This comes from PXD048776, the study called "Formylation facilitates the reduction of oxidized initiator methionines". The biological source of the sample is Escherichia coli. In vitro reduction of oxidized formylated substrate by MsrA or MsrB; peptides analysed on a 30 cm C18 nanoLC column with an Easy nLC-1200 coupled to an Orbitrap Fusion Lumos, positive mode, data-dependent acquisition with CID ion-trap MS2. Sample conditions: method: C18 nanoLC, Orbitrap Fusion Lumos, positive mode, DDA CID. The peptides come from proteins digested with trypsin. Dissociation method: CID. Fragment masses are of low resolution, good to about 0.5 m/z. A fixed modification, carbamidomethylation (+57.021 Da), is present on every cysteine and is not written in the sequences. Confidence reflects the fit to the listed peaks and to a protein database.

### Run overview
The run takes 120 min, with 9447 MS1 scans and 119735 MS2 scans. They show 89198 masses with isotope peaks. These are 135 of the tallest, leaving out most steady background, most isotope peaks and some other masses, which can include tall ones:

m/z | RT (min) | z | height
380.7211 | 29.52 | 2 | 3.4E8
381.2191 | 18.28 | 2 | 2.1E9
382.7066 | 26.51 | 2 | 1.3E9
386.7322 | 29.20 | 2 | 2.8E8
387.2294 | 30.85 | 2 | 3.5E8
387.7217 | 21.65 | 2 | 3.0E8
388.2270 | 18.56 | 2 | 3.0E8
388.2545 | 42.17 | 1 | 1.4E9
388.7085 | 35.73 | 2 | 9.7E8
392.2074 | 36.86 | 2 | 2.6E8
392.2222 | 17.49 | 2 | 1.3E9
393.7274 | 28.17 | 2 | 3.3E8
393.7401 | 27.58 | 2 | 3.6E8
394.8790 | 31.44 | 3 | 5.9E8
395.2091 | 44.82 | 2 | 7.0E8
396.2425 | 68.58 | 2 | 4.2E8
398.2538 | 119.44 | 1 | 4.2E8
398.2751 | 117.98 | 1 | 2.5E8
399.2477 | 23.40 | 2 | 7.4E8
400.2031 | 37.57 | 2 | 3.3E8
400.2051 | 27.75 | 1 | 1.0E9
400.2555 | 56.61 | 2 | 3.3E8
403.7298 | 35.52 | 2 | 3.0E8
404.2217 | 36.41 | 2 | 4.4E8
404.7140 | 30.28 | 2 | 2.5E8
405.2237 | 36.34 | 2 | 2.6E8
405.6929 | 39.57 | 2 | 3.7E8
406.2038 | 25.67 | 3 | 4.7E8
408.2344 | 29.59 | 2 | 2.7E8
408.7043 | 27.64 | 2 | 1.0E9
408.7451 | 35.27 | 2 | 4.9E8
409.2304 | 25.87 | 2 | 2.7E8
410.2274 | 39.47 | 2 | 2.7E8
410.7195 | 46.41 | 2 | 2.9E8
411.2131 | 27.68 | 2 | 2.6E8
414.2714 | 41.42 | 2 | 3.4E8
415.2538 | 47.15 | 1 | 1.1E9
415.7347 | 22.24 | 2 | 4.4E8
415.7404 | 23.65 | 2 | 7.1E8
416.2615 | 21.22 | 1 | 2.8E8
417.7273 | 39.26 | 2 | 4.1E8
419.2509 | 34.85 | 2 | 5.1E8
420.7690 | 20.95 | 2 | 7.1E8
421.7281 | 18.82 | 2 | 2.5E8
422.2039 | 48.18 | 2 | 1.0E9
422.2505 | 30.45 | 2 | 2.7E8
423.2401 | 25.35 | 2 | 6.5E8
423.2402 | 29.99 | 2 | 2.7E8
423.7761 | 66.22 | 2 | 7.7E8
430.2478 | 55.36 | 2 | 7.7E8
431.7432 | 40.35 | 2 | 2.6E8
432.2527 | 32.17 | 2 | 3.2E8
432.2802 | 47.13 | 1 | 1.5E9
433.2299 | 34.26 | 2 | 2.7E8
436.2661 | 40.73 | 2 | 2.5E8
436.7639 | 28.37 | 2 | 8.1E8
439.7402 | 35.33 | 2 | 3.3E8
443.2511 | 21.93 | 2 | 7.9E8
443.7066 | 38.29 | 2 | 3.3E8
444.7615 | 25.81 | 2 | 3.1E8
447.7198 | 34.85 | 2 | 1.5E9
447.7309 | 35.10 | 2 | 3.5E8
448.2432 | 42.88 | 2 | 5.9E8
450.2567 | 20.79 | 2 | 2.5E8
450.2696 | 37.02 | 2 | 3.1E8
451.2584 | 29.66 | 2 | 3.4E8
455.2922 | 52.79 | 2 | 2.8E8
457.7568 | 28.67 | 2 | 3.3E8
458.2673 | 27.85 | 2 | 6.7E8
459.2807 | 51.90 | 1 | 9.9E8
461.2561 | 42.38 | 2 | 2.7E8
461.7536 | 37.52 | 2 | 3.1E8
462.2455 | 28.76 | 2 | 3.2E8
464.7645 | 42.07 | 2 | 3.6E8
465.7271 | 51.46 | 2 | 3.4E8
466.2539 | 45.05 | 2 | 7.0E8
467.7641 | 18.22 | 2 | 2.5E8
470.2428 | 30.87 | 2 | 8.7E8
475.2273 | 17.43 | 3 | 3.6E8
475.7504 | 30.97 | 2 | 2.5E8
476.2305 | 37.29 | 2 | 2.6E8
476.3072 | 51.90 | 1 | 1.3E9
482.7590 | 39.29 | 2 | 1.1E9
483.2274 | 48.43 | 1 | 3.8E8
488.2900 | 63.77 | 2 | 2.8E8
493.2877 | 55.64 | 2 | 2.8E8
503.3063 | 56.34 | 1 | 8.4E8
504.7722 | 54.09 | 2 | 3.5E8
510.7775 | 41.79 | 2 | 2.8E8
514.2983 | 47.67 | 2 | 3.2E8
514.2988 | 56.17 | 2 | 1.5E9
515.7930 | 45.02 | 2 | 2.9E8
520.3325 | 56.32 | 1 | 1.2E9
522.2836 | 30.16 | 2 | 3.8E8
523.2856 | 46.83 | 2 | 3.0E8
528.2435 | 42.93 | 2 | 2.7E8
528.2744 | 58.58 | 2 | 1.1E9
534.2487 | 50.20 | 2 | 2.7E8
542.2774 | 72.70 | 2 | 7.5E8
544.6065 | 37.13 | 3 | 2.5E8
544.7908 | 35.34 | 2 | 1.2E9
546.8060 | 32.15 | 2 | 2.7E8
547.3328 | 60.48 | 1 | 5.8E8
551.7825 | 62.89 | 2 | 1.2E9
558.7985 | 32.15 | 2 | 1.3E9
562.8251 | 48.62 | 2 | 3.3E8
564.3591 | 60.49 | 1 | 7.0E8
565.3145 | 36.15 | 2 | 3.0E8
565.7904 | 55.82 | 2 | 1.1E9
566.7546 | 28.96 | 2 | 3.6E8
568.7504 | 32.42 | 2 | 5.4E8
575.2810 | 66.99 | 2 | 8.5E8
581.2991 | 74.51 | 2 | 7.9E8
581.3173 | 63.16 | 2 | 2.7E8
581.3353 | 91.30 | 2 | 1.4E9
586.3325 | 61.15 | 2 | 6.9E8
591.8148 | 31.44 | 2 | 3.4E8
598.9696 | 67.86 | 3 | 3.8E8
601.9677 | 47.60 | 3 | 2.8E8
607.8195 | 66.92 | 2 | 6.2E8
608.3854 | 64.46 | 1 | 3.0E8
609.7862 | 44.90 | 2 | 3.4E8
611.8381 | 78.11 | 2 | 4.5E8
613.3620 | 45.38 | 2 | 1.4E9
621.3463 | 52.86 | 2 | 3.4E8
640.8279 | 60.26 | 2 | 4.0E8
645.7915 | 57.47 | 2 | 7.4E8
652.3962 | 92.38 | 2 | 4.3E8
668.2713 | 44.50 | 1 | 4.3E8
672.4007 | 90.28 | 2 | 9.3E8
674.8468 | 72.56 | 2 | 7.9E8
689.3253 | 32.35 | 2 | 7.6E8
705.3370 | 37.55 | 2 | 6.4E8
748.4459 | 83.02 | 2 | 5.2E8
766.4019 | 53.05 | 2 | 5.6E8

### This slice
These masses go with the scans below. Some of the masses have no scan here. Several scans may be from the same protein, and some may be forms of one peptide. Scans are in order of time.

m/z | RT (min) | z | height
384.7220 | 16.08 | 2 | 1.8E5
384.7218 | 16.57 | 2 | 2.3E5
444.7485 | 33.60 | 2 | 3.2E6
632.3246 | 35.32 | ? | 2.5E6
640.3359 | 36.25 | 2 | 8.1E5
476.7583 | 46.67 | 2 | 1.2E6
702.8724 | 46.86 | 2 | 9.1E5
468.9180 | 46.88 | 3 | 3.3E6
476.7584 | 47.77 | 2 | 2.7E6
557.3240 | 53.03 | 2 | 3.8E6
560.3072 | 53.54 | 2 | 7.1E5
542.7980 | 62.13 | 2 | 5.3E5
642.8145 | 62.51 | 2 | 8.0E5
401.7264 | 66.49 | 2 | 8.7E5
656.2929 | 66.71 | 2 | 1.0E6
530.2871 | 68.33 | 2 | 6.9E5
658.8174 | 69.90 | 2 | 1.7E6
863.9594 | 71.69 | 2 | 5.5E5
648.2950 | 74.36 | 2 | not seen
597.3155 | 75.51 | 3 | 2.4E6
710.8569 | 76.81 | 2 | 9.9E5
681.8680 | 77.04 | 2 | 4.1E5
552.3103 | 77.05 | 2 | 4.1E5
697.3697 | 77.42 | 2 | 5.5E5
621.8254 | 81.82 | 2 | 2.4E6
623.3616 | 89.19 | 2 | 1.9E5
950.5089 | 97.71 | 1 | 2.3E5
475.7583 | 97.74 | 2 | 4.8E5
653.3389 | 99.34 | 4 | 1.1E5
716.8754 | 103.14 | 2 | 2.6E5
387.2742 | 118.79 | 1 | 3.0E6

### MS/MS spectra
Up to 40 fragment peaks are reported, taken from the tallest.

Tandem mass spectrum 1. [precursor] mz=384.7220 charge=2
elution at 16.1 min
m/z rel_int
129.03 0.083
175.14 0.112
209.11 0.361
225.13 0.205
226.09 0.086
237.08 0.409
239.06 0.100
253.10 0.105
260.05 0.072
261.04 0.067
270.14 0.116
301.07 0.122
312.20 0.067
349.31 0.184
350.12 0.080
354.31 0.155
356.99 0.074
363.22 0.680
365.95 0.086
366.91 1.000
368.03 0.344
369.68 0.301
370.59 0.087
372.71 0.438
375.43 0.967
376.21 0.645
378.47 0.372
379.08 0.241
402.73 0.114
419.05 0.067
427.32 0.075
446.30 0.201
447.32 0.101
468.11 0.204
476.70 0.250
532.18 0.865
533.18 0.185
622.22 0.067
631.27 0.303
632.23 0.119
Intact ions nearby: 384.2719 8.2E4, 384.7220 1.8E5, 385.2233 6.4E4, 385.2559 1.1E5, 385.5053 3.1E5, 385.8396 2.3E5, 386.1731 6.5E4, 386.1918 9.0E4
Leading candidate: HVLASNK
Est. probability: 0.98
Not ruled out: none found
Source protein: Hydroxypyruvate isomerase (hyi, P30147)
Peak labels:
419.05 → y4
532.18 → y5
631.27 → y6
237.08 → b2
622.22 → b6
129.03 → y1-H2O
209.11 → a2
375.43 → p-H2O++
533.18 → y5 13C
632.23 → y6 13C

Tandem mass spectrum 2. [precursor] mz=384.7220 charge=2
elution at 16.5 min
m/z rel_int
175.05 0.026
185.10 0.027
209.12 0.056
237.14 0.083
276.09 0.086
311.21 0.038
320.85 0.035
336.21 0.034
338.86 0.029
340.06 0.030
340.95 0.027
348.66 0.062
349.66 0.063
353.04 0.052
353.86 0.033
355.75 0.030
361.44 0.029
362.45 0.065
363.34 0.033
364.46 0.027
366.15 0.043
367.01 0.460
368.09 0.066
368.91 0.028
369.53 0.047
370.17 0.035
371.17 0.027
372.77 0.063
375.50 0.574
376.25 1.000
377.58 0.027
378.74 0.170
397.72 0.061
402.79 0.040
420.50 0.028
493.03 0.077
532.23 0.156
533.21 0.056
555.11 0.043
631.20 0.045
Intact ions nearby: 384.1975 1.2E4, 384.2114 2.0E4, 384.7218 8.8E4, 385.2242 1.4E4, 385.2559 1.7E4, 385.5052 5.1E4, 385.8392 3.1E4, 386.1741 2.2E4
Leading candidate: HVLASNK
Est. probability: 0.85
Not ruled out: none found
Source protein: Hydroxypyruvate isomerase (hyi, P30147)
Peak labels:
532.23 → y5
237.14 → b2
209.12 → a2
375.50 → p-H2O++
533.21 → y5 13C

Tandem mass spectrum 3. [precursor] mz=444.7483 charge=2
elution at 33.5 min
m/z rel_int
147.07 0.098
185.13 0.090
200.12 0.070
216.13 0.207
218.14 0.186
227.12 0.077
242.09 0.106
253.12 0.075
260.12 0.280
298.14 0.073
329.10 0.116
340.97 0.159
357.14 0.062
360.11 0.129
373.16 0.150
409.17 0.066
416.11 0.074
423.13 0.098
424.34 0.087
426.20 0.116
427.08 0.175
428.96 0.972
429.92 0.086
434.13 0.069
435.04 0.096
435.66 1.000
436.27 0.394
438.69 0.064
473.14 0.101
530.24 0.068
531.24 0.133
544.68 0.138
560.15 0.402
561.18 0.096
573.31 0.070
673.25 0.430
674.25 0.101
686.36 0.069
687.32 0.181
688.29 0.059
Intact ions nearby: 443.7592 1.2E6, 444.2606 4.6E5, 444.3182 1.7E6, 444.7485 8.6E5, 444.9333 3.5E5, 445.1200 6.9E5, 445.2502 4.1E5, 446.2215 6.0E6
Leading candidate: NTLSLQGR
Est. probability: 0.95
Not ruled out: none found
Source protein: Uncharacterized HTH-type transcriptional regulator YdjF (ydjF, P77721)
Peak labels:
360.11 → y3
473.14 → y4
560.15 → y5
673.25 → y6
216.13 → b2
329.10 → b3
416.11 → b4
686.36 → a7
435.66 → p-H2O++
561.18 → y5 13C
674.25 → y6 13C

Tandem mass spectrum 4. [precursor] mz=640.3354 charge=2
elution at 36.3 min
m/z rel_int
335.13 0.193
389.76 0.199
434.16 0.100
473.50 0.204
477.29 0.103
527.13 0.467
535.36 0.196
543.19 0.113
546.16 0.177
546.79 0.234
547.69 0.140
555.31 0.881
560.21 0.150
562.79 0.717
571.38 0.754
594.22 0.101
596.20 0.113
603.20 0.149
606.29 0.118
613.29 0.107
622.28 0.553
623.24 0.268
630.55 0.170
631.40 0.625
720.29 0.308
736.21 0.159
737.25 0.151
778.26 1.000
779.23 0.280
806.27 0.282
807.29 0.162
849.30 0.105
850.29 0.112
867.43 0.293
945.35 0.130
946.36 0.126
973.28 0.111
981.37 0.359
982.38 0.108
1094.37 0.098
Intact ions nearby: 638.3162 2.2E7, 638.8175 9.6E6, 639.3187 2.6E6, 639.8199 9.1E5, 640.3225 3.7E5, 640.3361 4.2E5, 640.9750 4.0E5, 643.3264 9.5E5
Leading candidate: AVQNFNATVSTK
Est. probability: 0.99
Not ruled out: none found
Source protein: LPS-assembly protein LptD (lptD, P31554)
Peak labels:
335.13 → y3
434.16 → y4
535.36 → y5
606.29 → y6
720.29 → y7
867.43 → y8
981.37 → y9
555.31 → y10++
560.21 → b5
945.35 → b9
543.19 → b5-NH3
631.40 → p-H2O++
982.38 → y9 13C

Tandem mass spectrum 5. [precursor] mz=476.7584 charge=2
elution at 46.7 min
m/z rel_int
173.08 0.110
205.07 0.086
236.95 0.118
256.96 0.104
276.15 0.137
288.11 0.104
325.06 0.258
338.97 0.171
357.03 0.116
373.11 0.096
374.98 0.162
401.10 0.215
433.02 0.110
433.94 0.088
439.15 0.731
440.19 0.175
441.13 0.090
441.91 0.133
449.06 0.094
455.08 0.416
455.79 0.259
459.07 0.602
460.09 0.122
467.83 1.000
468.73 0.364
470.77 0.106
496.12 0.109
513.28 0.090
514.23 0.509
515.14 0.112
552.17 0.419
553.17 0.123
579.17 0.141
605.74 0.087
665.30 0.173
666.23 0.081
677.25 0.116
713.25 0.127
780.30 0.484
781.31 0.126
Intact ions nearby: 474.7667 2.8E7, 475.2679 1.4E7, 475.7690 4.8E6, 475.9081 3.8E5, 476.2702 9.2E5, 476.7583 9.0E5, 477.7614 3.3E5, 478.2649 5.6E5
Leading candidate: ATN[+0.9840]LLYTR
Est. probability: 0.99
Not ruled out: none found
Source protein: DNA protection during starvation protein (dps, P0ABT3)
Peak labels:
276.15 → y2
439.15 → y3
552.17 → y4
665.30 → y5
780.30 → y6
173.08 → b2
288.11 → b3
401.10 → b4
514.23 → b5
677.25 → b6
496.12 → b5-H2O
373.11 → a4
467.83 → p-H2O++
440.19 → y3 13C
515.14 → b5 13C
553.17 → y4 13C
666.23 → y5 13C
781.31 → y6 13C

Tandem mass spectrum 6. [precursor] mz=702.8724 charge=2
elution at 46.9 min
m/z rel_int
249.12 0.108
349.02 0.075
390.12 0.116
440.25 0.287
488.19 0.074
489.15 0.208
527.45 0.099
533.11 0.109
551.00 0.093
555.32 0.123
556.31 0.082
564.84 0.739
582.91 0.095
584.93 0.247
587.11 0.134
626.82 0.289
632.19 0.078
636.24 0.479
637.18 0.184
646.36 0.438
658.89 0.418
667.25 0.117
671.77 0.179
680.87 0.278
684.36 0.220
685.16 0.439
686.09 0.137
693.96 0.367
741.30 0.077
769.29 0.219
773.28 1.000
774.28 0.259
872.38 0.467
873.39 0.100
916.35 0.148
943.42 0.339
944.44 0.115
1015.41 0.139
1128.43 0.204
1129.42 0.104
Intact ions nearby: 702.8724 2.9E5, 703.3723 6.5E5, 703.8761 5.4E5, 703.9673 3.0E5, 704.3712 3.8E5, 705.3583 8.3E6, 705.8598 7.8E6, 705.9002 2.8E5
Leading candidate: IYGQAVHFVNTR
Est. probability: 0.99
Not ruled out: none found
Source protein: LPS-assembly protein LptD (lptD, P31554)
Peak labels:
390.12 → y3
489.15 → y4
636.24 → y5
773.28 → y6
872.38 → y7
943.42 → y8
1128.43 → y10
564.84 → y10++
646.36 → y11++
533.11 → b5
632.19 → b6
769.29 → b7
916.35 → b8
1015.41 → b9
249.12 → a2
741.30 → a7
693.96 → p-H2O++
637.18 → y5 13C
774.28 → y6 13C
873.39 → y7 13C
944.44 → y8 13C

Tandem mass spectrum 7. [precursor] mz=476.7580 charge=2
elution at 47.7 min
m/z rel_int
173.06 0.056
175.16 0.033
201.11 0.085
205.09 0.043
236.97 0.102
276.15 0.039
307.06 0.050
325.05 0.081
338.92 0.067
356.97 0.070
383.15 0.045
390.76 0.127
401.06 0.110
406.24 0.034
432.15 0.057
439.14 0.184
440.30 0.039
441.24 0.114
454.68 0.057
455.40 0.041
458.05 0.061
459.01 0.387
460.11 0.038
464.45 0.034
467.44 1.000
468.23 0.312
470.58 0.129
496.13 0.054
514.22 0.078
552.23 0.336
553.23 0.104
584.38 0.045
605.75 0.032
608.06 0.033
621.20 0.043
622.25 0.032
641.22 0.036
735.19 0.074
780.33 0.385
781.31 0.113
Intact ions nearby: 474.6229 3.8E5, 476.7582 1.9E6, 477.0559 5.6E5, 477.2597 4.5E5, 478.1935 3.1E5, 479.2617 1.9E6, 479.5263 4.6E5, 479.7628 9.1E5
Same precursor as scan 5. The peaks in common include that scan's b2, b4, b5, y2, y3, y4 and y6.
Leading candidate: ATN[+0.9840]LLYTR
Est. probability: 0.98
Not ruled out: none found
Source protein: DNA protection during starvation protein (dps, P0ABT3)
Peak labels:
175.16 → y1
276.15 → y2
439.14 → y3
552.23 → y4
780.33 → y6
390.76 → y6++
441.24 → y7++
173.06 → b2
401.06 → b4
514.22 → b5
383.15 → b4-H2O
496.13 → b5-H2O
467.44 → p-H2O++
440.30 → y3 13C
553.23 → y4 13C
781.31 → y6 13C

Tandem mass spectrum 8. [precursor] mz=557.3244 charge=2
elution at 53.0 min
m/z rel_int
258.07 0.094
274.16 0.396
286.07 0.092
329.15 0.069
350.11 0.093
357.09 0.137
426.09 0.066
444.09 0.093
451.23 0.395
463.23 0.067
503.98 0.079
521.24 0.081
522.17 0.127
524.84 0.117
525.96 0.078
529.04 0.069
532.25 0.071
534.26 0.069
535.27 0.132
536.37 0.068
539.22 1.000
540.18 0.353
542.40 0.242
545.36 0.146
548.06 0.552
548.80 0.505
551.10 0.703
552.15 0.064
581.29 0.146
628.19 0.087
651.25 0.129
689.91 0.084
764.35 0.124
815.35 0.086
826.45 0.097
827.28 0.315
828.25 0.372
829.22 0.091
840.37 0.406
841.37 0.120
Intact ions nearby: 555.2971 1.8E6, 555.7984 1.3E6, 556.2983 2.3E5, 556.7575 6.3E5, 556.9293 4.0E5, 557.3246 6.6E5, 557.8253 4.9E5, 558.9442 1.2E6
Leading candidate: LVHLVYDVR
Est. probability: 0.99
Not ruled out: none found
Source protein: Erythronate-4-phosphate dehydrogenase (pdxB, P05459)
Peak labels:
274.16 → y2
651.25 → y5
764.35 → y6
451.23 → y7++
350.11 → b3
463.23 → b4
840.37 → b7
535.27 → y4-NH3
548.06 → p-H2O++
841.37 → b7 13C

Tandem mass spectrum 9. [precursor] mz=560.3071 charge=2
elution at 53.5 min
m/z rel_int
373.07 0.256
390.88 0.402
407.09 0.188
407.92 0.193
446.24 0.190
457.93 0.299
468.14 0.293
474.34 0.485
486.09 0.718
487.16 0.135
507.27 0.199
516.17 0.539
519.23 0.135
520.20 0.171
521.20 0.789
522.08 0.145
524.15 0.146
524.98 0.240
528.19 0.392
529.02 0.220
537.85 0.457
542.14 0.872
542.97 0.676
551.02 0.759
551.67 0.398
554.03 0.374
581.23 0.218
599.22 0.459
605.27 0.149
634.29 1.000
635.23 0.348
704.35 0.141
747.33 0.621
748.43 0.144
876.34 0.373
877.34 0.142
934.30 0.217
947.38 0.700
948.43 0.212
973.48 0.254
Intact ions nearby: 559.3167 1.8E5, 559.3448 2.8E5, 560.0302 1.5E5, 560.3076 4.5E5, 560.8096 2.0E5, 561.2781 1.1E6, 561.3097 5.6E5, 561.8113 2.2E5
Leading candidate: TAAEIINLM[+15.9949]K
Est. probability: 0.99
Not ruled out: none found
Source protein: Flagellar motor switch protein FliG (fliG, P0ABZ3)
Peak labels:
407.09 → y3
521.20 → y4
634.29 → y5
747.33 → y6
876.34 → y7
947.38 → y8
474.34 → y8++
373.07 → b4
486.09 → b5
599.22 → b6
973.48 → b9
468.14 → b5-H2O
581.23 → b6-H2O
551.02 → p-H2O++
487.16 → b5 13C
522.08 → y4 13C
635.23 → y5 13C
748.43 → y6 13C
877.34 → y7 13C
948.43 → y8 13C

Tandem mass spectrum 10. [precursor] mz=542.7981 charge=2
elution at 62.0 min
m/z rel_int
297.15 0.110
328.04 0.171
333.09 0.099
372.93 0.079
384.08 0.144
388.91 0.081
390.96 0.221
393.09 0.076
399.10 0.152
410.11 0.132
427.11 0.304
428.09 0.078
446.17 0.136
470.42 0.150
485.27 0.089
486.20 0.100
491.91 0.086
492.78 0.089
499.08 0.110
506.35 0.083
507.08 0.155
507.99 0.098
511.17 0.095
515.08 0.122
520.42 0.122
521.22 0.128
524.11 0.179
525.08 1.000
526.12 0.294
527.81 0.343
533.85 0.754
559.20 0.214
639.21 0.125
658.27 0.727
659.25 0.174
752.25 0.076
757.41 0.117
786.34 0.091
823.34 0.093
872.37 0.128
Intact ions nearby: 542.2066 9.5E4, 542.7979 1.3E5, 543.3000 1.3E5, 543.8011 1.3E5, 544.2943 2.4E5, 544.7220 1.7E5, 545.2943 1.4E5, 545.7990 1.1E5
Leading candidate: DPDVVLLADK
Est. probability: 0.99
Not ruled out: none found
Source protein: Imidazole glycerol phosphate synthase subunit HisH (hisH, P58237)
Peak labels:
333.09 → y3
446.17 → y4
559.20 → y5
658.27 → y6
757.41 → y7
872.37 → y8
485.27 → y9++
328.04 → b3
427.11 → b4
639.21 → b6
752.25 → b7
823.34 → b8
399.10 → a4
533.85 → p-H2O++
659.25 → y6 13C

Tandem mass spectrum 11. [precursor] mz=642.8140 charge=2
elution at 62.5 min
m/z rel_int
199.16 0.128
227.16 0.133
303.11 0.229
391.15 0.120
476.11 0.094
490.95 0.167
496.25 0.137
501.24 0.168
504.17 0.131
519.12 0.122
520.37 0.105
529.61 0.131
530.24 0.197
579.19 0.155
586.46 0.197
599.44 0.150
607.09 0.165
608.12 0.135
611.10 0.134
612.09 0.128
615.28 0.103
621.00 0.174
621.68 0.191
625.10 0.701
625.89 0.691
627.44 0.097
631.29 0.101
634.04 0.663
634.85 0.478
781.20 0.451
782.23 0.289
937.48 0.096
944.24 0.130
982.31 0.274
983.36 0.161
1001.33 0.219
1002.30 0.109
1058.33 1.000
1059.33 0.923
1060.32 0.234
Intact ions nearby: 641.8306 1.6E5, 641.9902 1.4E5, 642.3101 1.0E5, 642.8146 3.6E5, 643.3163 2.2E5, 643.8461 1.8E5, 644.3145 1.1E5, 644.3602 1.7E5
Leading candidate: LIGGYFDTDQR
Est. probability: 0.99
Not ruled out: none found
Source protein: Sialic acid transporter NanT (nanT, Q8X9G8)
Peak labels:
303.11 → y2
519.12 → y4
781.20 → y6
391.15 → y6++
944.24 → y7
1001.33 → y8
501.24 → y8++
1058.33 → y9
529.61 → y9++
227.16 → b2
504.17 → b5
982.31 → b9
199.16 → a2
782.23 → y6 13C
983.36 → b9 13C
1002.30 → y8 13C

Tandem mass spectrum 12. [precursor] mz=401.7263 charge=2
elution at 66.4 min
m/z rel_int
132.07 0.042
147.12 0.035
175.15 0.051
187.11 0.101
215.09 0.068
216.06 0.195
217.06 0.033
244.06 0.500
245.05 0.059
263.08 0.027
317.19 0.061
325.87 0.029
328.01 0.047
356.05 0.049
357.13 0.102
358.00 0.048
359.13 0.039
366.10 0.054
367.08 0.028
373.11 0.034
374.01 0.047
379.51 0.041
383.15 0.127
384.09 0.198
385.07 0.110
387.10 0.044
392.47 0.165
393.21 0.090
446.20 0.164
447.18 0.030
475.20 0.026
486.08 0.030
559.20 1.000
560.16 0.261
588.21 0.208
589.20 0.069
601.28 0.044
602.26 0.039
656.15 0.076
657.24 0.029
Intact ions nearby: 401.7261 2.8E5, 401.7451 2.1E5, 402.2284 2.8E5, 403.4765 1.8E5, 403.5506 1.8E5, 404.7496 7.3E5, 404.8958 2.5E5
Leading candidate: GWLEGIK
Est. probability: 0.98
Not ruled out: none found
Source protein: Lipopolysaccharide 1,6-galactosyltransferase (waaB, P27127)
Peak labels:
147.12 → y1
317.19 → y3
446.20 → y4
559.20 → y5
244.06 → b2
357.13 → b3
216.06 → a2
392.47 → p-H2O++
447.18 → y4 13C
560.16 → y5 13C

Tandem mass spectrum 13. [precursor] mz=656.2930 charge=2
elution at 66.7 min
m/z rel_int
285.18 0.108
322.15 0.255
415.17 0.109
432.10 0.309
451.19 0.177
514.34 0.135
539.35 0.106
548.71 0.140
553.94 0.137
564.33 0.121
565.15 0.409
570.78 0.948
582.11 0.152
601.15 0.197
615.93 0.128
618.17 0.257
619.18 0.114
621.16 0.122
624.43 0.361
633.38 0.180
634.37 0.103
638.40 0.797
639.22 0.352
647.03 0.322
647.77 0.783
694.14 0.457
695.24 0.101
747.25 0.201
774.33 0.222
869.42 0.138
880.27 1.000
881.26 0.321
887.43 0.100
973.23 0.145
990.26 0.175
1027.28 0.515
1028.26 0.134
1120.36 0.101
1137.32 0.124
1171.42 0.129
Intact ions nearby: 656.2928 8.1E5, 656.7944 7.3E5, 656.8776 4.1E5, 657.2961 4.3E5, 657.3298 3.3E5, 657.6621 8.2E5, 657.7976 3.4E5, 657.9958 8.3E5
Leading candidate: GNIM[+15.9949]WENEFR
Est. probability: 0.99
Not ruled out: none found
Source protein: LPS-assembly protein LptD (lptD, P31554)
Peak labels:
322.15 → y2
451.19 → y3
565.15 → y4
694.14 → y5
880.27 → y6
1027.28 → y7
514.34 → y7++
570.78 → y8++
285.18 → b3
432.10 → b4
618.17 → b5
747.25 → b6
990.26 → b8
1137.32 → b9
415.17 → b4-NH3
601.15 → b5-NH3
973.23 → b8-NH3
1120.36 → b9-NH3
647.03 → p-H2O++
619.18 → b5 13C
695.24 → y5 13C
881.26 → y6 13C
1028.26 → y7 13C

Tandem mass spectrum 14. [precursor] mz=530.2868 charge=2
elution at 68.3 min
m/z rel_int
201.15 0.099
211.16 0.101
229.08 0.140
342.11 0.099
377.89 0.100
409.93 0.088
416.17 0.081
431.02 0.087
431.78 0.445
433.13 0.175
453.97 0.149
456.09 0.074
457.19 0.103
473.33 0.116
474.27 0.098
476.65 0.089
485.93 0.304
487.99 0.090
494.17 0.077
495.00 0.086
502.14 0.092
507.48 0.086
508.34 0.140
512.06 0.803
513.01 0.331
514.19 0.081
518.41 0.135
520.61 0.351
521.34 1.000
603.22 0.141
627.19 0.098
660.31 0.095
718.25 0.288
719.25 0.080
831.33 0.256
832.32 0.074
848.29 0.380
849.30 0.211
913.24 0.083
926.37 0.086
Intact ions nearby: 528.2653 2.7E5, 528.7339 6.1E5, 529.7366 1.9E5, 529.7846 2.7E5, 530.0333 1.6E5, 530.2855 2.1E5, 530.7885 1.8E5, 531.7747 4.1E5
Leading candidate: DLLDGLSQAK
Est. probability: 0.99
Not ruled out: none found
Source protein: Lipopolysaccharide 1,6-galactosyltransferase (waaB, P27127)
Peak labels:
433.13 → y4
603.22 → y6
718.25 → y7
831.33 → y8
229.08 → b2
342.11 → b3
457.19 → b4
627.19 → b6
913.24 → b9
201.15 → a2 or y2-NH3
416.17 → y8++ or y4-NH3
521.34 → p-H2O++
719.25 → y7 13C
832.32 → y8 13C

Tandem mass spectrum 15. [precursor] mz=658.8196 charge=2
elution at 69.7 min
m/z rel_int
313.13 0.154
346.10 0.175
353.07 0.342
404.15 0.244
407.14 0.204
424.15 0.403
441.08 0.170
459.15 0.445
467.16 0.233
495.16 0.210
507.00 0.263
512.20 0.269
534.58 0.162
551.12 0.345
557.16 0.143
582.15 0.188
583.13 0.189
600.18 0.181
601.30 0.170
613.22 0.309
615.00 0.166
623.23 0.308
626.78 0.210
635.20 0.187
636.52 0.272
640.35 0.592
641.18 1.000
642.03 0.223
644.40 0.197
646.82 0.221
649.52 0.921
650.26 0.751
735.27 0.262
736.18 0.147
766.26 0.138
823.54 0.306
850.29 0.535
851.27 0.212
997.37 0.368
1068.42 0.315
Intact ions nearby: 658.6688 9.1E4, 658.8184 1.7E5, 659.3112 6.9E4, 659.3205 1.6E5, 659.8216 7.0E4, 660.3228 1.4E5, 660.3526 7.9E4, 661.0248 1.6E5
Leading candidate: FTAFDALM[+15.9949]TQR
Est. probability: 0.99
Not ruled out: none found
Source protein: Probable lipid II flippase MurJ (murJ, P0AF17)
Peak labels:
404.15 → y3
551.12 → y4
735.27 → y6
850.29 → y7
997.37 → y8
1068.42 → y9
534.58 → y9++
467.16 → b4
582.15 → b5
766.26 → b7
635.20 → b6-H2O
649.52 → p-H2O++
736.18 → y6 13C
851.27 → y7 13C

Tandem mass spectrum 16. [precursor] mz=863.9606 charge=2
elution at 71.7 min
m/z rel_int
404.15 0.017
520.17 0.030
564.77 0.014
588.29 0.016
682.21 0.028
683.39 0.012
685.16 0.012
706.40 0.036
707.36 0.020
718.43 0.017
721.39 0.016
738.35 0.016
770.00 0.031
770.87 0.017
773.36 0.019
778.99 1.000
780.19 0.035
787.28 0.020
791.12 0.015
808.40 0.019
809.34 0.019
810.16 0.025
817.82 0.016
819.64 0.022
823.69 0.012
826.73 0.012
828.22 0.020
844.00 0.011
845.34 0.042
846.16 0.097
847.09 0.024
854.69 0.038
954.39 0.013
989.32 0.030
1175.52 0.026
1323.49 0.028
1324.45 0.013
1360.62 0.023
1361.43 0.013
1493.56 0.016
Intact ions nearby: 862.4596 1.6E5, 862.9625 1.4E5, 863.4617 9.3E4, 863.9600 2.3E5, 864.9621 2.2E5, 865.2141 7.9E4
Leading candidate: AVPVGQWESGQALGLSK
Est. probability: 0.99
Not ruled out: none found
Source protein: Arginine ABC transporter permease protein ArtQ (artQ, P0AE34)
Peak labels:
404.15 → y4
588.29 → y6
989.32 → y10
1175.52 → y11
1360.62 → y13
778.99 → y15++
738.35 → b7
954.39 → b9
1323.49 → b13
770.00 → y15-H2O++
1324.45 → b13 13C
1361.43 → y13 13C

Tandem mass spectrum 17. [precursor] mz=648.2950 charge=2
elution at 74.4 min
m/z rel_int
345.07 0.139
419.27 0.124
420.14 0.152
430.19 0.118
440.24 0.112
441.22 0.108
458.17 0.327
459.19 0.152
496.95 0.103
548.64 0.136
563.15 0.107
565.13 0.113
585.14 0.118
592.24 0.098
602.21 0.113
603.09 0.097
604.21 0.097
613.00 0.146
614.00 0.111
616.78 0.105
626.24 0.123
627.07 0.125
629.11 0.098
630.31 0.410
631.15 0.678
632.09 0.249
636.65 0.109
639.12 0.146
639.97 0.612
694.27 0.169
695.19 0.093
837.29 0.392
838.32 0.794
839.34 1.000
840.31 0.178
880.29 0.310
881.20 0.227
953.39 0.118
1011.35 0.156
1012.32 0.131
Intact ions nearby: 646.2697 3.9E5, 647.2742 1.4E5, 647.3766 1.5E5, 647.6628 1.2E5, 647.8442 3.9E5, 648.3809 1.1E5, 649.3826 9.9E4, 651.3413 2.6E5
Relative to scan 13, this peptide measures about 16.00 Da lighter. Recurring here: scan 13's y4, y5 and y6. Moved by the same mass: scan 13's b5 to 602.21, y7 to 1011.35.
Leading candidate: GNIMWENEFR
Est. probability: 0.98
Not ruled out: none found
Source protein: LPS-assembly protein LptD (lptD, P31554)
Peak labels:
565.13 → y4
694.27 → y5
880.29 → y6
1011.35 → y7
602.21 → b5
585.14 → b5-NH3
639.12 → p-H2O++
695.19 → y5 13C

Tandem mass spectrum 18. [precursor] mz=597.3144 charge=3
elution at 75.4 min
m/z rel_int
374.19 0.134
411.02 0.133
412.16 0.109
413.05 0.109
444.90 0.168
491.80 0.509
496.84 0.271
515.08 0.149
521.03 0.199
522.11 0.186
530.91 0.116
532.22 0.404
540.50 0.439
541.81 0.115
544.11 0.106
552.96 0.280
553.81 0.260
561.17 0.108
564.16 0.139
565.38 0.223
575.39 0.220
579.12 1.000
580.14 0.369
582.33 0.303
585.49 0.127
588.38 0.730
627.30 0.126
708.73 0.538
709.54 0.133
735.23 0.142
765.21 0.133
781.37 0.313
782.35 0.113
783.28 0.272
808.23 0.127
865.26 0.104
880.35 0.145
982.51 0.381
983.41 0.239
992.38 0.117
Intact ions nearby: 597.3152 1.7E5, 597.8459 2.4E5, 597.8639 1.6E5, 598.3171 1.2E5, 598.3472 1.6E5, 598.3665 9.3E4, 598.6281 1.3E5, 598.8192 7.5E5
Leading candidate: LFLPGVGTAQAAM[+15.9949]DQVR
Est. probability: 0.90
Not ruled out: none found
Source protein: Imidazole glycerol phosphate synthase subunit HisH (hisH, P58237)
Peak labels:
735.23 → y6
582.33 → y11++
708.73 → y14++
374.19 → b3
627.30 → b6
564.16 → b12++

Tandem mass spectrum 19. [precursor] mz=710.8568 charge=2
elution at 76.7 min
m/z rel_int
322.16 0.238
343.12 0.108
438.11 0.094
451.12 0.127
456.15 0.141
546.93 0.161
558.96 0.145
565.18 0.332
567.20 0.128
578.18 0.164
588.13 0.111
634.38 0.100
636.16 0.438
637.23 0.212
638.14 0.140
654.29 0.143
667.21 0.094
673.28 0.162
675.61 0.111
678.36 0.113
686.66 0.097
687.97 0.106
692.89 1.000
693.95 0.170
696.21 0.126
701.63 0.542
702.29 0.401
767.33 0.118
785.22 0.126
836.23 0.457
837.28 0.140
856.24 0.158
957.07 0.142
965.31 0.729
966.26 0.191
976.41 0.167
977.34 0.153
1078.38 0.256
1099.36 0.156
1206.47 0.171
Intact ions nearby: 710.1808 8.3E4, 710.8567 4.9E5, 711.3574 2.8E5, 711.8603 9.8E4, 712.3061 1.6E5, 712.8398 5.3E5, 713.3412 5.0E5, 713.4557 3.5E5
Leading candidate: LTGALEEAANEFR
Est. probability: 0.99
Not ruled out: none found
Source protein: Phosphoenolpyruvate-dependent phosphotransferase system (ptsP, P37177)
Peak labels:
322.16 → y2
451.12 → y3
565.18 → y4
636.16 → y5
836.23 → y7
965.31 → y8
1078.38 → y9
1206.47 → y11
654.29 → y12++
343.12 → b4
456.15 → b5
785.22 → b8
856.24 → b9
1099.36 → b11
438.11 → b5-H2O
567.20 → b6-H2O
696.21 → b7-H2O
767.33 → b8-H2O
701.63 → p-H2O++
637.23 → y5 13C
837.28 → y7 13C
966.26 → y8 13C

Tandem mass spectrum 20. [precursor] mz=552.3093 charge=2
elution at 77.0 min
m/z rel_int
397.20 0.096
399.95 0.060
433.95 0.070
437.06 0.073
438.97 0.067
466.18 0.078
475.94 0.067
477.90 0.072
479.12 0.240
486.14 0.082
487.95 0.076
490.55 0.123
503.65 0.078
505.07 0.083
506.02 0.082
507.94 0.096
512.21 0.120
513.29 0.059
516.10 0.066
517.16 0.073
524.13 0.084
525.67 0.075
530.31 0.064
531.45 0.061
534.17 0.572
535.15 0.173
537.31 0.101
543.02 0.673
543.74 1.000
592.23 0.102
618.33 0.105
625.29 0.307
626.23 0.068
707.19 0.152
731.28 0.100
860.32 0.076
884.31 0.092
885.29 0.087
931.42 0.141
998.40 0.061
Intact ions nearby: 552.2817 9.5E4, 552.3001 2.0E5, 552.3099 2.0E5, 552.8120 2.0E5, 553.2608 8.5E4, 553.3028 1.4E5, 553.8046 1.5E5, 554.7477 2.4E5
Compared with scan 9, the neutral mass is about 16.00 Da lighter. Recurring here: scan 9's b5. Moved by the same mass: that scan's y4 to 505.07, y5 to 618.33, y6 to 731.28, y7 to 860.32, y8 to 931.42.
Leading candidate: TAAEIINLMK
Est. probability: 0.98
Not ruled out: none found
Source protein: Flagellar motor switch protein FliG (fliG, P0ABZ3)
Peak labels:
505.07 → y4
618.33 → y5
731.28 → y6
860.32 → y7
931.42 → y8
466.18 → y8++
486.14 → b5
543.02 → p-H2O++

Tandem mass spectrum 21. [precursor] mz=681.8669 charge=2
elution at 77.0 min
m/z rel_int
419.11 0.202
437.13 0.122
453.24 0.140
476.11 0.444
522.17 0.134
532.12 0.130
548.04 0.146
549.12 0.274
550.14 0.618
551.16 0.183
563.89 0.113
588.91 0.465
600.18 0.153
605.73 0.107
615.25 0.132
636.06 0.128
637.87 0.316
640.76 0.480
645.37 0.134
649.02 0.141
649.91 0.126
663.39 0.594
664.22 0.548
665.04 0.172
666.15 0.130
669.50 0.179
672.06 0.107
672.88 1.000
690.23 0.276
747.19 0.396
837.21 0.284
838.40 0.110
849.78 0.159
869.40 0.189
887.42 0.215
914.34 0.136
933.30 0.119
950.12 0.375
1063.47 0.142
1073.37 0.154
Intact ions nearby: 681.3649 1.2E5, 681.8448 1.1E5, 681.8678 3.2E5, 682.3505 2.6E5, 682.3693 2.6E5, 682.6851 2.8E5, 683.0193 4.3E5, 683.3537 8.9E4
Leading candidate: SVILLM[+15.9949]TIGEDR
Est. probability: 0.99
Not ruled out: none found
Source protein: Flagellar motor switch protein FliG (fliG, P0ABZ3)
Peak labels:
419.11 → y3
476.11 → y4
690.23 → y6
837.21 → y7
1063.47 → y9
588.91 → y10++
887.42 → b8
1073.37 → b10
933.30 → y8-NH3
869.40 → b8-H2O
672.88 → p-H2O++
838.40 → y7 13C

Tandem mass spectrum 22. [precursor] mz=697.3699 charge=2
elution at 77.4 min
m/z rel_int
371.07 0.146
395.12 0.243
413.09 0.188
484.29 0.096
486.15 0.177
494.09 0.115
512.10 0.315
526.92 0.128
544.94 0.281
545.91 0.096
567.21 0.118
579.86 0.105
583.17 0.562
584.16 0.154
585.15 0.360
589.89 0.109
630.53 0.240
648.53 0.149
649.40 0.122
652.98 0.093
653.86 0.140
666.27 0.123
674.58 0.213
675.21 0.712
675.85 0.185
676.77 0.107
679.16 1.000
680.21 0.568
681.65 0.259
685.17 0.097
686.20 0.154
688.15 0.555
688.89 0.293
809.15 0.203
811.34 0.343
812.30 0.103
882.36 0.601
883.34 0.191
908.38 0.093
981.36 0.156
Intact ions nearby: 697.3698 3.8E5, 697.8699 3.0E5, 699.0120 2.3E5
Leading candidate: [-17.0265]-QATEVALLVDHSK
Est. probability: 0.99
Not ruled out: none found
Source protein: Uncharacterized HTH-type transcriptional regulator YdjF (ydjF, P77721)
Peak labels:
371.07 → y3
486.15 → y4
585.15 → y5
811.34 → y7
882.36 → y8
981.36 → y9
413.09 → b4
512.10 → b5
583.17 → b6
908.38 → b9
567.21 → y5-H2O
395.12 → b4-H2O
494.09 → b5-H2O
688.15 → p-H2O++
584.16 → b6 13C
812.30 → y7 13C
883.34 → y8 13C

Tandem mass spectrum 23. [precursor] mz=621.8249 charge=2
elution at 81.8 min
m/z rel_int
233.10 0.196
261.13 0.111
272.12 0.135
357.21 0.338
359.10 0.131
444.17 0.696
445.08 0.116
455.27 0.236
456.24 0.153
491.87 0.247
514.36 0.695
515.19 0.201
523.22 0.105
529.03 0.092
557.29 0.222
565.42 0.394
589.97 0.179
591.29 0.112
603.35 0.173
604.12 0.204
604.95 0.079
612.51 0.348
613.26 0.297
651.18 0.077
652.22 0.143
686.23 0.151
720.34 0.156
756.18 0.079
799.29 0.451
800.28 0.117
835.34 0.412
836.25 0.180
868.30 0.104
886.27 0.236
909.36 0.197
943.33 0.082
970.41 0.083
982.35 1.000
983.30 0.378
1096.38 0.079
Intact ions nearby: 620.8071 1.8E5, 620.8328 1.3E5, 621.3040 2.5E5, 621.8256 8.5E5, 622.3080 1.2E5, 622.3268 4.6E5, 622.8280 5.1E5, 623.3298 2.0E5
Leading candidate: LFM[+15.9949]DYLSPLK
Est. probability: 0.99
Not ruled out: none found
Source protein: Peptide deformylase (def, P0A6K5)
Peak labels:
357.21 → y3
444.17 → y4
557.29 → y5
720.34 → y6
835.34 → y7
982.35 → y8
491.87 → y8++
565.42 → y9++
261.13 → b2
523.22 → b4
686.23 → b5
799.29 → b6
886.27 → b7
1096.38 → b9
868.30 → b7-H2O
233.10 → a2
612.51 → p-H2O++
445.08 → y4 13C
800.28 → b6 13C
836.25 → y7 13C

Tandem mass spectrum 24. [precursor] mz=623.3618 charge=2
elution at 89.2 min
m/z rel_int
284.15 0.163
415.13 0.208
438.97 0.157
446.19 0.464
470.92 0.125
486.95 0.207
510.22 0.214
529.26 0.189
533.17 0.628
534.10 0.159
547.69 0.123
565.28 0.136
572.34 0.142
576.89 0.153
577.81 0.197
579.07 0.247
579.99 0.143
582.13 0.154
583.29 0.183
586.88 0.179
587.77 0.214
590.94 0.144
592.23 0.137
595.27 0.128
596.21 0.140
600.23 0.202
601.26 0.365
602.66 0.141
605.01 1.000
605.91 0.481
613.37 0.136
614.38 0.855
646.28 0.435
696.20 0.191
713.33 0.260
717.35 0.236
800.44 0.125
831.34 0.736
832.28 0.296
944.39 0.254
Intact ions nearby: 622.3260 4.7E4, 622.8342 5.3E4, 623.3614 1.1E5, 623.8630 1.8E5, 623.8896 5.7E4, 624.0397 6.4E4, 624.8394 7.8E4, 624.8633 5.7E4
Leading candidate: TSLINAISGLTR
Est. probability: 0.99
Not ruled out: none found
Source protein: Molybdenum import ATP-binding protein ModC (modC, Q8X4V7)
Peak labels:
446.19 → y4
533.17 → y5
646.28 → y6
717.35 → y7
831.34 → y8
944.39 → y9
415.13 → b4
600.23 → b6
713.33 → b7
800.44 → b8
284.15 → b3-H2O
582.13 → b6-H2O
583.29 → b6-NH3
696.20 → b7-NH3
529.26 → b5 or y10++
614.38 → p-H2O++
534.10 → y5 13C
832.28 → y8 13C

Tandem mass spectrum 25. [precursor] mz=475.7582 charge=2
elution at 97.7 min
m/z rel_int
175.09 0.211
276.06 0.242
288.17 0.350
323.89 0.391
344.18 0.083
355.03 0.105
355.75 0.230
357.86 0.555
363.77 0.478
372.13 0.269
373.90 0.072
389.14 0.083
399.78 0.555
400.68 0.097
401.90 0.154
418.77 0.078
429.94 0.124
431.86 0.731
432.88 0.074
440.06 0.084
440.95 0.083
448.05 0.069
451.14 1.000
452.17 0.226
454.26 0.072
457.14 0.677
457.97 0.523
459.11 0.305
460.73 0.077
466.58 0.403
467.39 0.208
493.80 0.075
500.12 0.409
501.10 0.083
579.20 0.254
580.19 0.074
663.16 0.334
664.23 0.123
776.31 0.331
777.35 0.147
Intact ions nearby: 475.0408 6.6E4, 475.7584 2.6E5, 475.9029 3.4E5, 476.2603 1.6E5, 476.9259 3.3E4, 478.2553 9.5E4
Leading candidate: [-17.0265]-QIFQYLR
Est. probability: 0.98
Not ruled out: none found
Source protein: Dual-action ribosomal maturation protein DarP (darP, P0A8X1)
Peak labels:
175.09 → y1
288.17 → y2
451.14 → y3
579.20 → y4
363.77 → y5++
372.13 → b3
500.12 → b4
663.16 → b5
776.31 → b6
355.03 → b3-NH3
344.18 → a3
466.58 → p-H2O++
452.17 → y3 13C
501.10 → b4 13C
580.19 → y4 13C
664.23 → b5 13C
777.35 → b6 13C

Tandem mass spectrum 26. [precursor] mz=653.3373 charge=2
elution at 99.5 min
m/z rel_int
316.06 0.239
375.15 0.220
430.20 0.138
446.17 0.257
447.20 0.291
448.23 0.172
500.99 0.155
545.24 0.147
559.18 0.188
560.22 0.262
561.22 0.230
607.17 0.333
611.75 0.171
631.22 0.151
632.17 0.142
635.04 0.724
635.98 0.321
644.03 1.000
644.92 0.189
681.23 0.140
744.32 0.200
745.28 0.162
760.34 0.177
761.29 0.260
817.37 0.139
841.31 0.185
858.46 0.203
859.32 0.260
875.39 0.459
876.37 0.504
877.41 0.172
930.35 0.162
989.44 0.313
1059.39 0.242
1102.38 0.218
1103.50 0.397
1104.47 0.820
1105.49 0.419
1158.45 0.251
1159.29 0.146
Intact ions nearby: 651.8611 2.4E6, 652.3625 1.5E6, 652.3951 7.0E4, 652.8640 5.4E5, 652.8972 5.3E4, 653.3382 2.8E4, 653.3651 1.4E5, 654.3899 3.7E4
Leading candidate: EDAIIMALPISM isolated at M+2
Est. probability: 0.70
Not ruled out: FEVLVEVNDNK (prob. 0.05)
Different peptides fit this precursor.
Source protein: [Ribosomal protein bS18]-alanine N-acetyltransferase (rimI, P0A946), if the peptide is right
Peak labels for the first candidate:
447.20 → y4
560.22 → y5
631.22 → y6
875.39 → y8
1059.39 → y10
316.06 → b3
744.32 → b7

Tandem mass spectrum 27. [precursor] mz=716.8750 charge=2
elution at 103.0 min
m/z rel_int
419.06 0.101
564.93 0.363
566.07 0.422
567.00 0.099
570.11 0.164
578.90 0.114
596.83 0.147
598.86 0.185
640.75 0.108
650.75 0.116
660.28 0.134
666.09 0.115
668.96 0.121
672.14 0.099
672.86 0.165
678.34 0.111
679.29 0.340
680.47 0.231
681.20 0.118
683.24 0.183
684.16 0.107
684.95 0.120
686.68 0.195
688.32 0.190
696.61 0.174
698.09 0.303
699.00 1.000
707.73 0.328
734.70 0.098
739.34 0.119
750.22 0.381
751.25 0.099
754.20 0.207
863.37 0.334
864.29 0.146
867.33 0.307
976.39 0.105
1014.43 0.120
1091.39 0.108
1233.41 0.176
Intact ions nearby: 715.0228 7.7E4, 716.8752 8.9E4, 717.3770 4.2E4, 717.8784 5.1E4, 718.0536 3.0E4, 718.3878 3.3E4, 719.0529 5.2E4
Leading candidate: AQAADILALFDER
Est. probability: 0.99
Not ruled out: none found
Source protein: Flagellar motor switch protein FliG (fliG, P0ABZ3)
Peak labels:
419.06 → y3
566.07 → y4
679.29 → y5
750.22 → y6
863.37 → y7
976.39 → y8
1091.39 → y9
1233.41 → y11
681.20 → y12++
570.11 → b6
683.24 → b7
754.20 → b8
867.33 → b9
1014.43 → b10
707.73 → p-H2O++
567.00 → y4 13C
684.16 → b7 13C
751.25 → y6 13C
864.29 → y7 13C

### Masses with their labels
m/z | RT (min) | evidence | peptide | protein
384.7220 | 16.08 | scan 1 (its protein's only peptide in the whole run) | HVLASNK | hyi (rests on one peptide)
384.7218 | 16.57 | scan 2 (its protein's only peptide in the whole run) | HVLASNK | hyi (rests on one peptide)
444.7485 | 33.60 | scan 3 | NTLSLQGR | ydjF
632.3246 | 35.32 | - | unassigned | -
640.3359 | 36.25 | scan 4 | AVQNFNATVSTK | lptD
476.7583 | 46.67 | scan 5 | ATN[+0.9840]LLYTR | dps
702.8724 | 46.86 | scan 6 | IYGQAVHFVNTR | lptD
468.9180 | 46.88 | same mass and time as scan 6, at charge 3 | IYGQAVHFVNTR | lptD
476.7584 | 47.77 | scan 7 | ATN[+0.9840]LLYTR | dps
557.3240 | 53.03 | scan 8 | LVHLVYDVR | pdxB
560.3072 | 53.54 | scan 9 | TAAEIINLM[+15.9949]K | fliG
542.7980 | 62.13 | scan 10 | DPDVVLLADK | hisH
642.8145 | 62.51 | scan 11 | LIGGYFDTDQR | nanT
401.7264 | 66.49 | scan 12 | GWLEGIK | waaB
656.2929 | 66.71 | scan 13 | GNIM[+15.9949]WENEFR | lptD
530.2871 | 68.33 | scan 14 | DLLDGLSQAK | waaB
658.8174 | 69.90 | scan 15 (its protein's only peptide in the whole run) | FTAFDALM[+15.9949]TQR | murJ (rests on one peptide)
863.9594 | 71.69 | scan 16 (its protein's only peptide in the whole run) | AVPVGQWESGQALGLSK | artQ (rests on one peptide)
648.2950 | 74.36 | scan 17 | GNIMWENEFR | lptD
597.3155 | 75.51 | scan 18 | LFLPGVGTAQAAM[+15.9949]DQVR | hisH
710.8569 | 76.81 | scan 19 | LTGALEEAANEFR | ptsP
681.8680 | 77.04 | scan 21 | SVILLM[+15.9949]TIGEDR | fliG
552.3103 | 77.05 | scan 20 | TAAEIINLMK | fliG
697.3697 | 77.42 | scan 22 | [-17.0265]-QATEVALLVDHSK | ydjF
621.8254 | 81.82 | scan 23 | LFM[+15.9949]DYLSPLK | def
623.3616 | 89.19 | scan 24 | TSLINAISGLTR | modC
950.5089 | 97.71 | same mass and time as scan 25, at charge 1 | [-17.0265]-QIFQYLR | darP
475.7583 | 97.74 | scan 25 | [-17.0265]-QIFQYLR | darP
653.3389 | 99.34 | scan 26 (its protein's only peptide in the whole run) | EDAIIMALPISM isolated at M+2 (uncertain) | rimI, if the peptide is right (rests on one peptide)
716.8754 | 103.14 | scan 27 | AQAADILALFDER | fliG
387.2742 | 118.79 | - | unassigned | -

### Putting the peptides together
- Scans 3 and 22: 2 peptides of Uncharacterized HTH-type transcriptional regulator YdjF (ydjF, P77721). These scans cover residues 148-155 and 199-211 of its 252 residues.
- Scans 4, 6, 13 and 17: 3 peptides of LPS-assembly protein LptD (lptD, P31554). These scans cover residues 268-277, 364-375 and 410-421 of its 784 residues.
- Scans 9, 20, 21 and 27: 3 peptides of Flagellar motor switch protein FliG (fliG, P0ABZ3). These scans cover residues 10-21, 140-152 and 198-207 of its 331 residues.
- Scans 10 and 18: 2 peptides of Imidazole glycerol phosphate synthase subunit HisH (hisH, P58237). These scans cover residues 32-58 of its 196 residues.
- Scans 12 and 14: 2 peptides of Lipopolysaccharide 1,6-galactosyltransferase (waaB, P27127). These scans cover residues 48-54 and 197-206 of its 359 residues.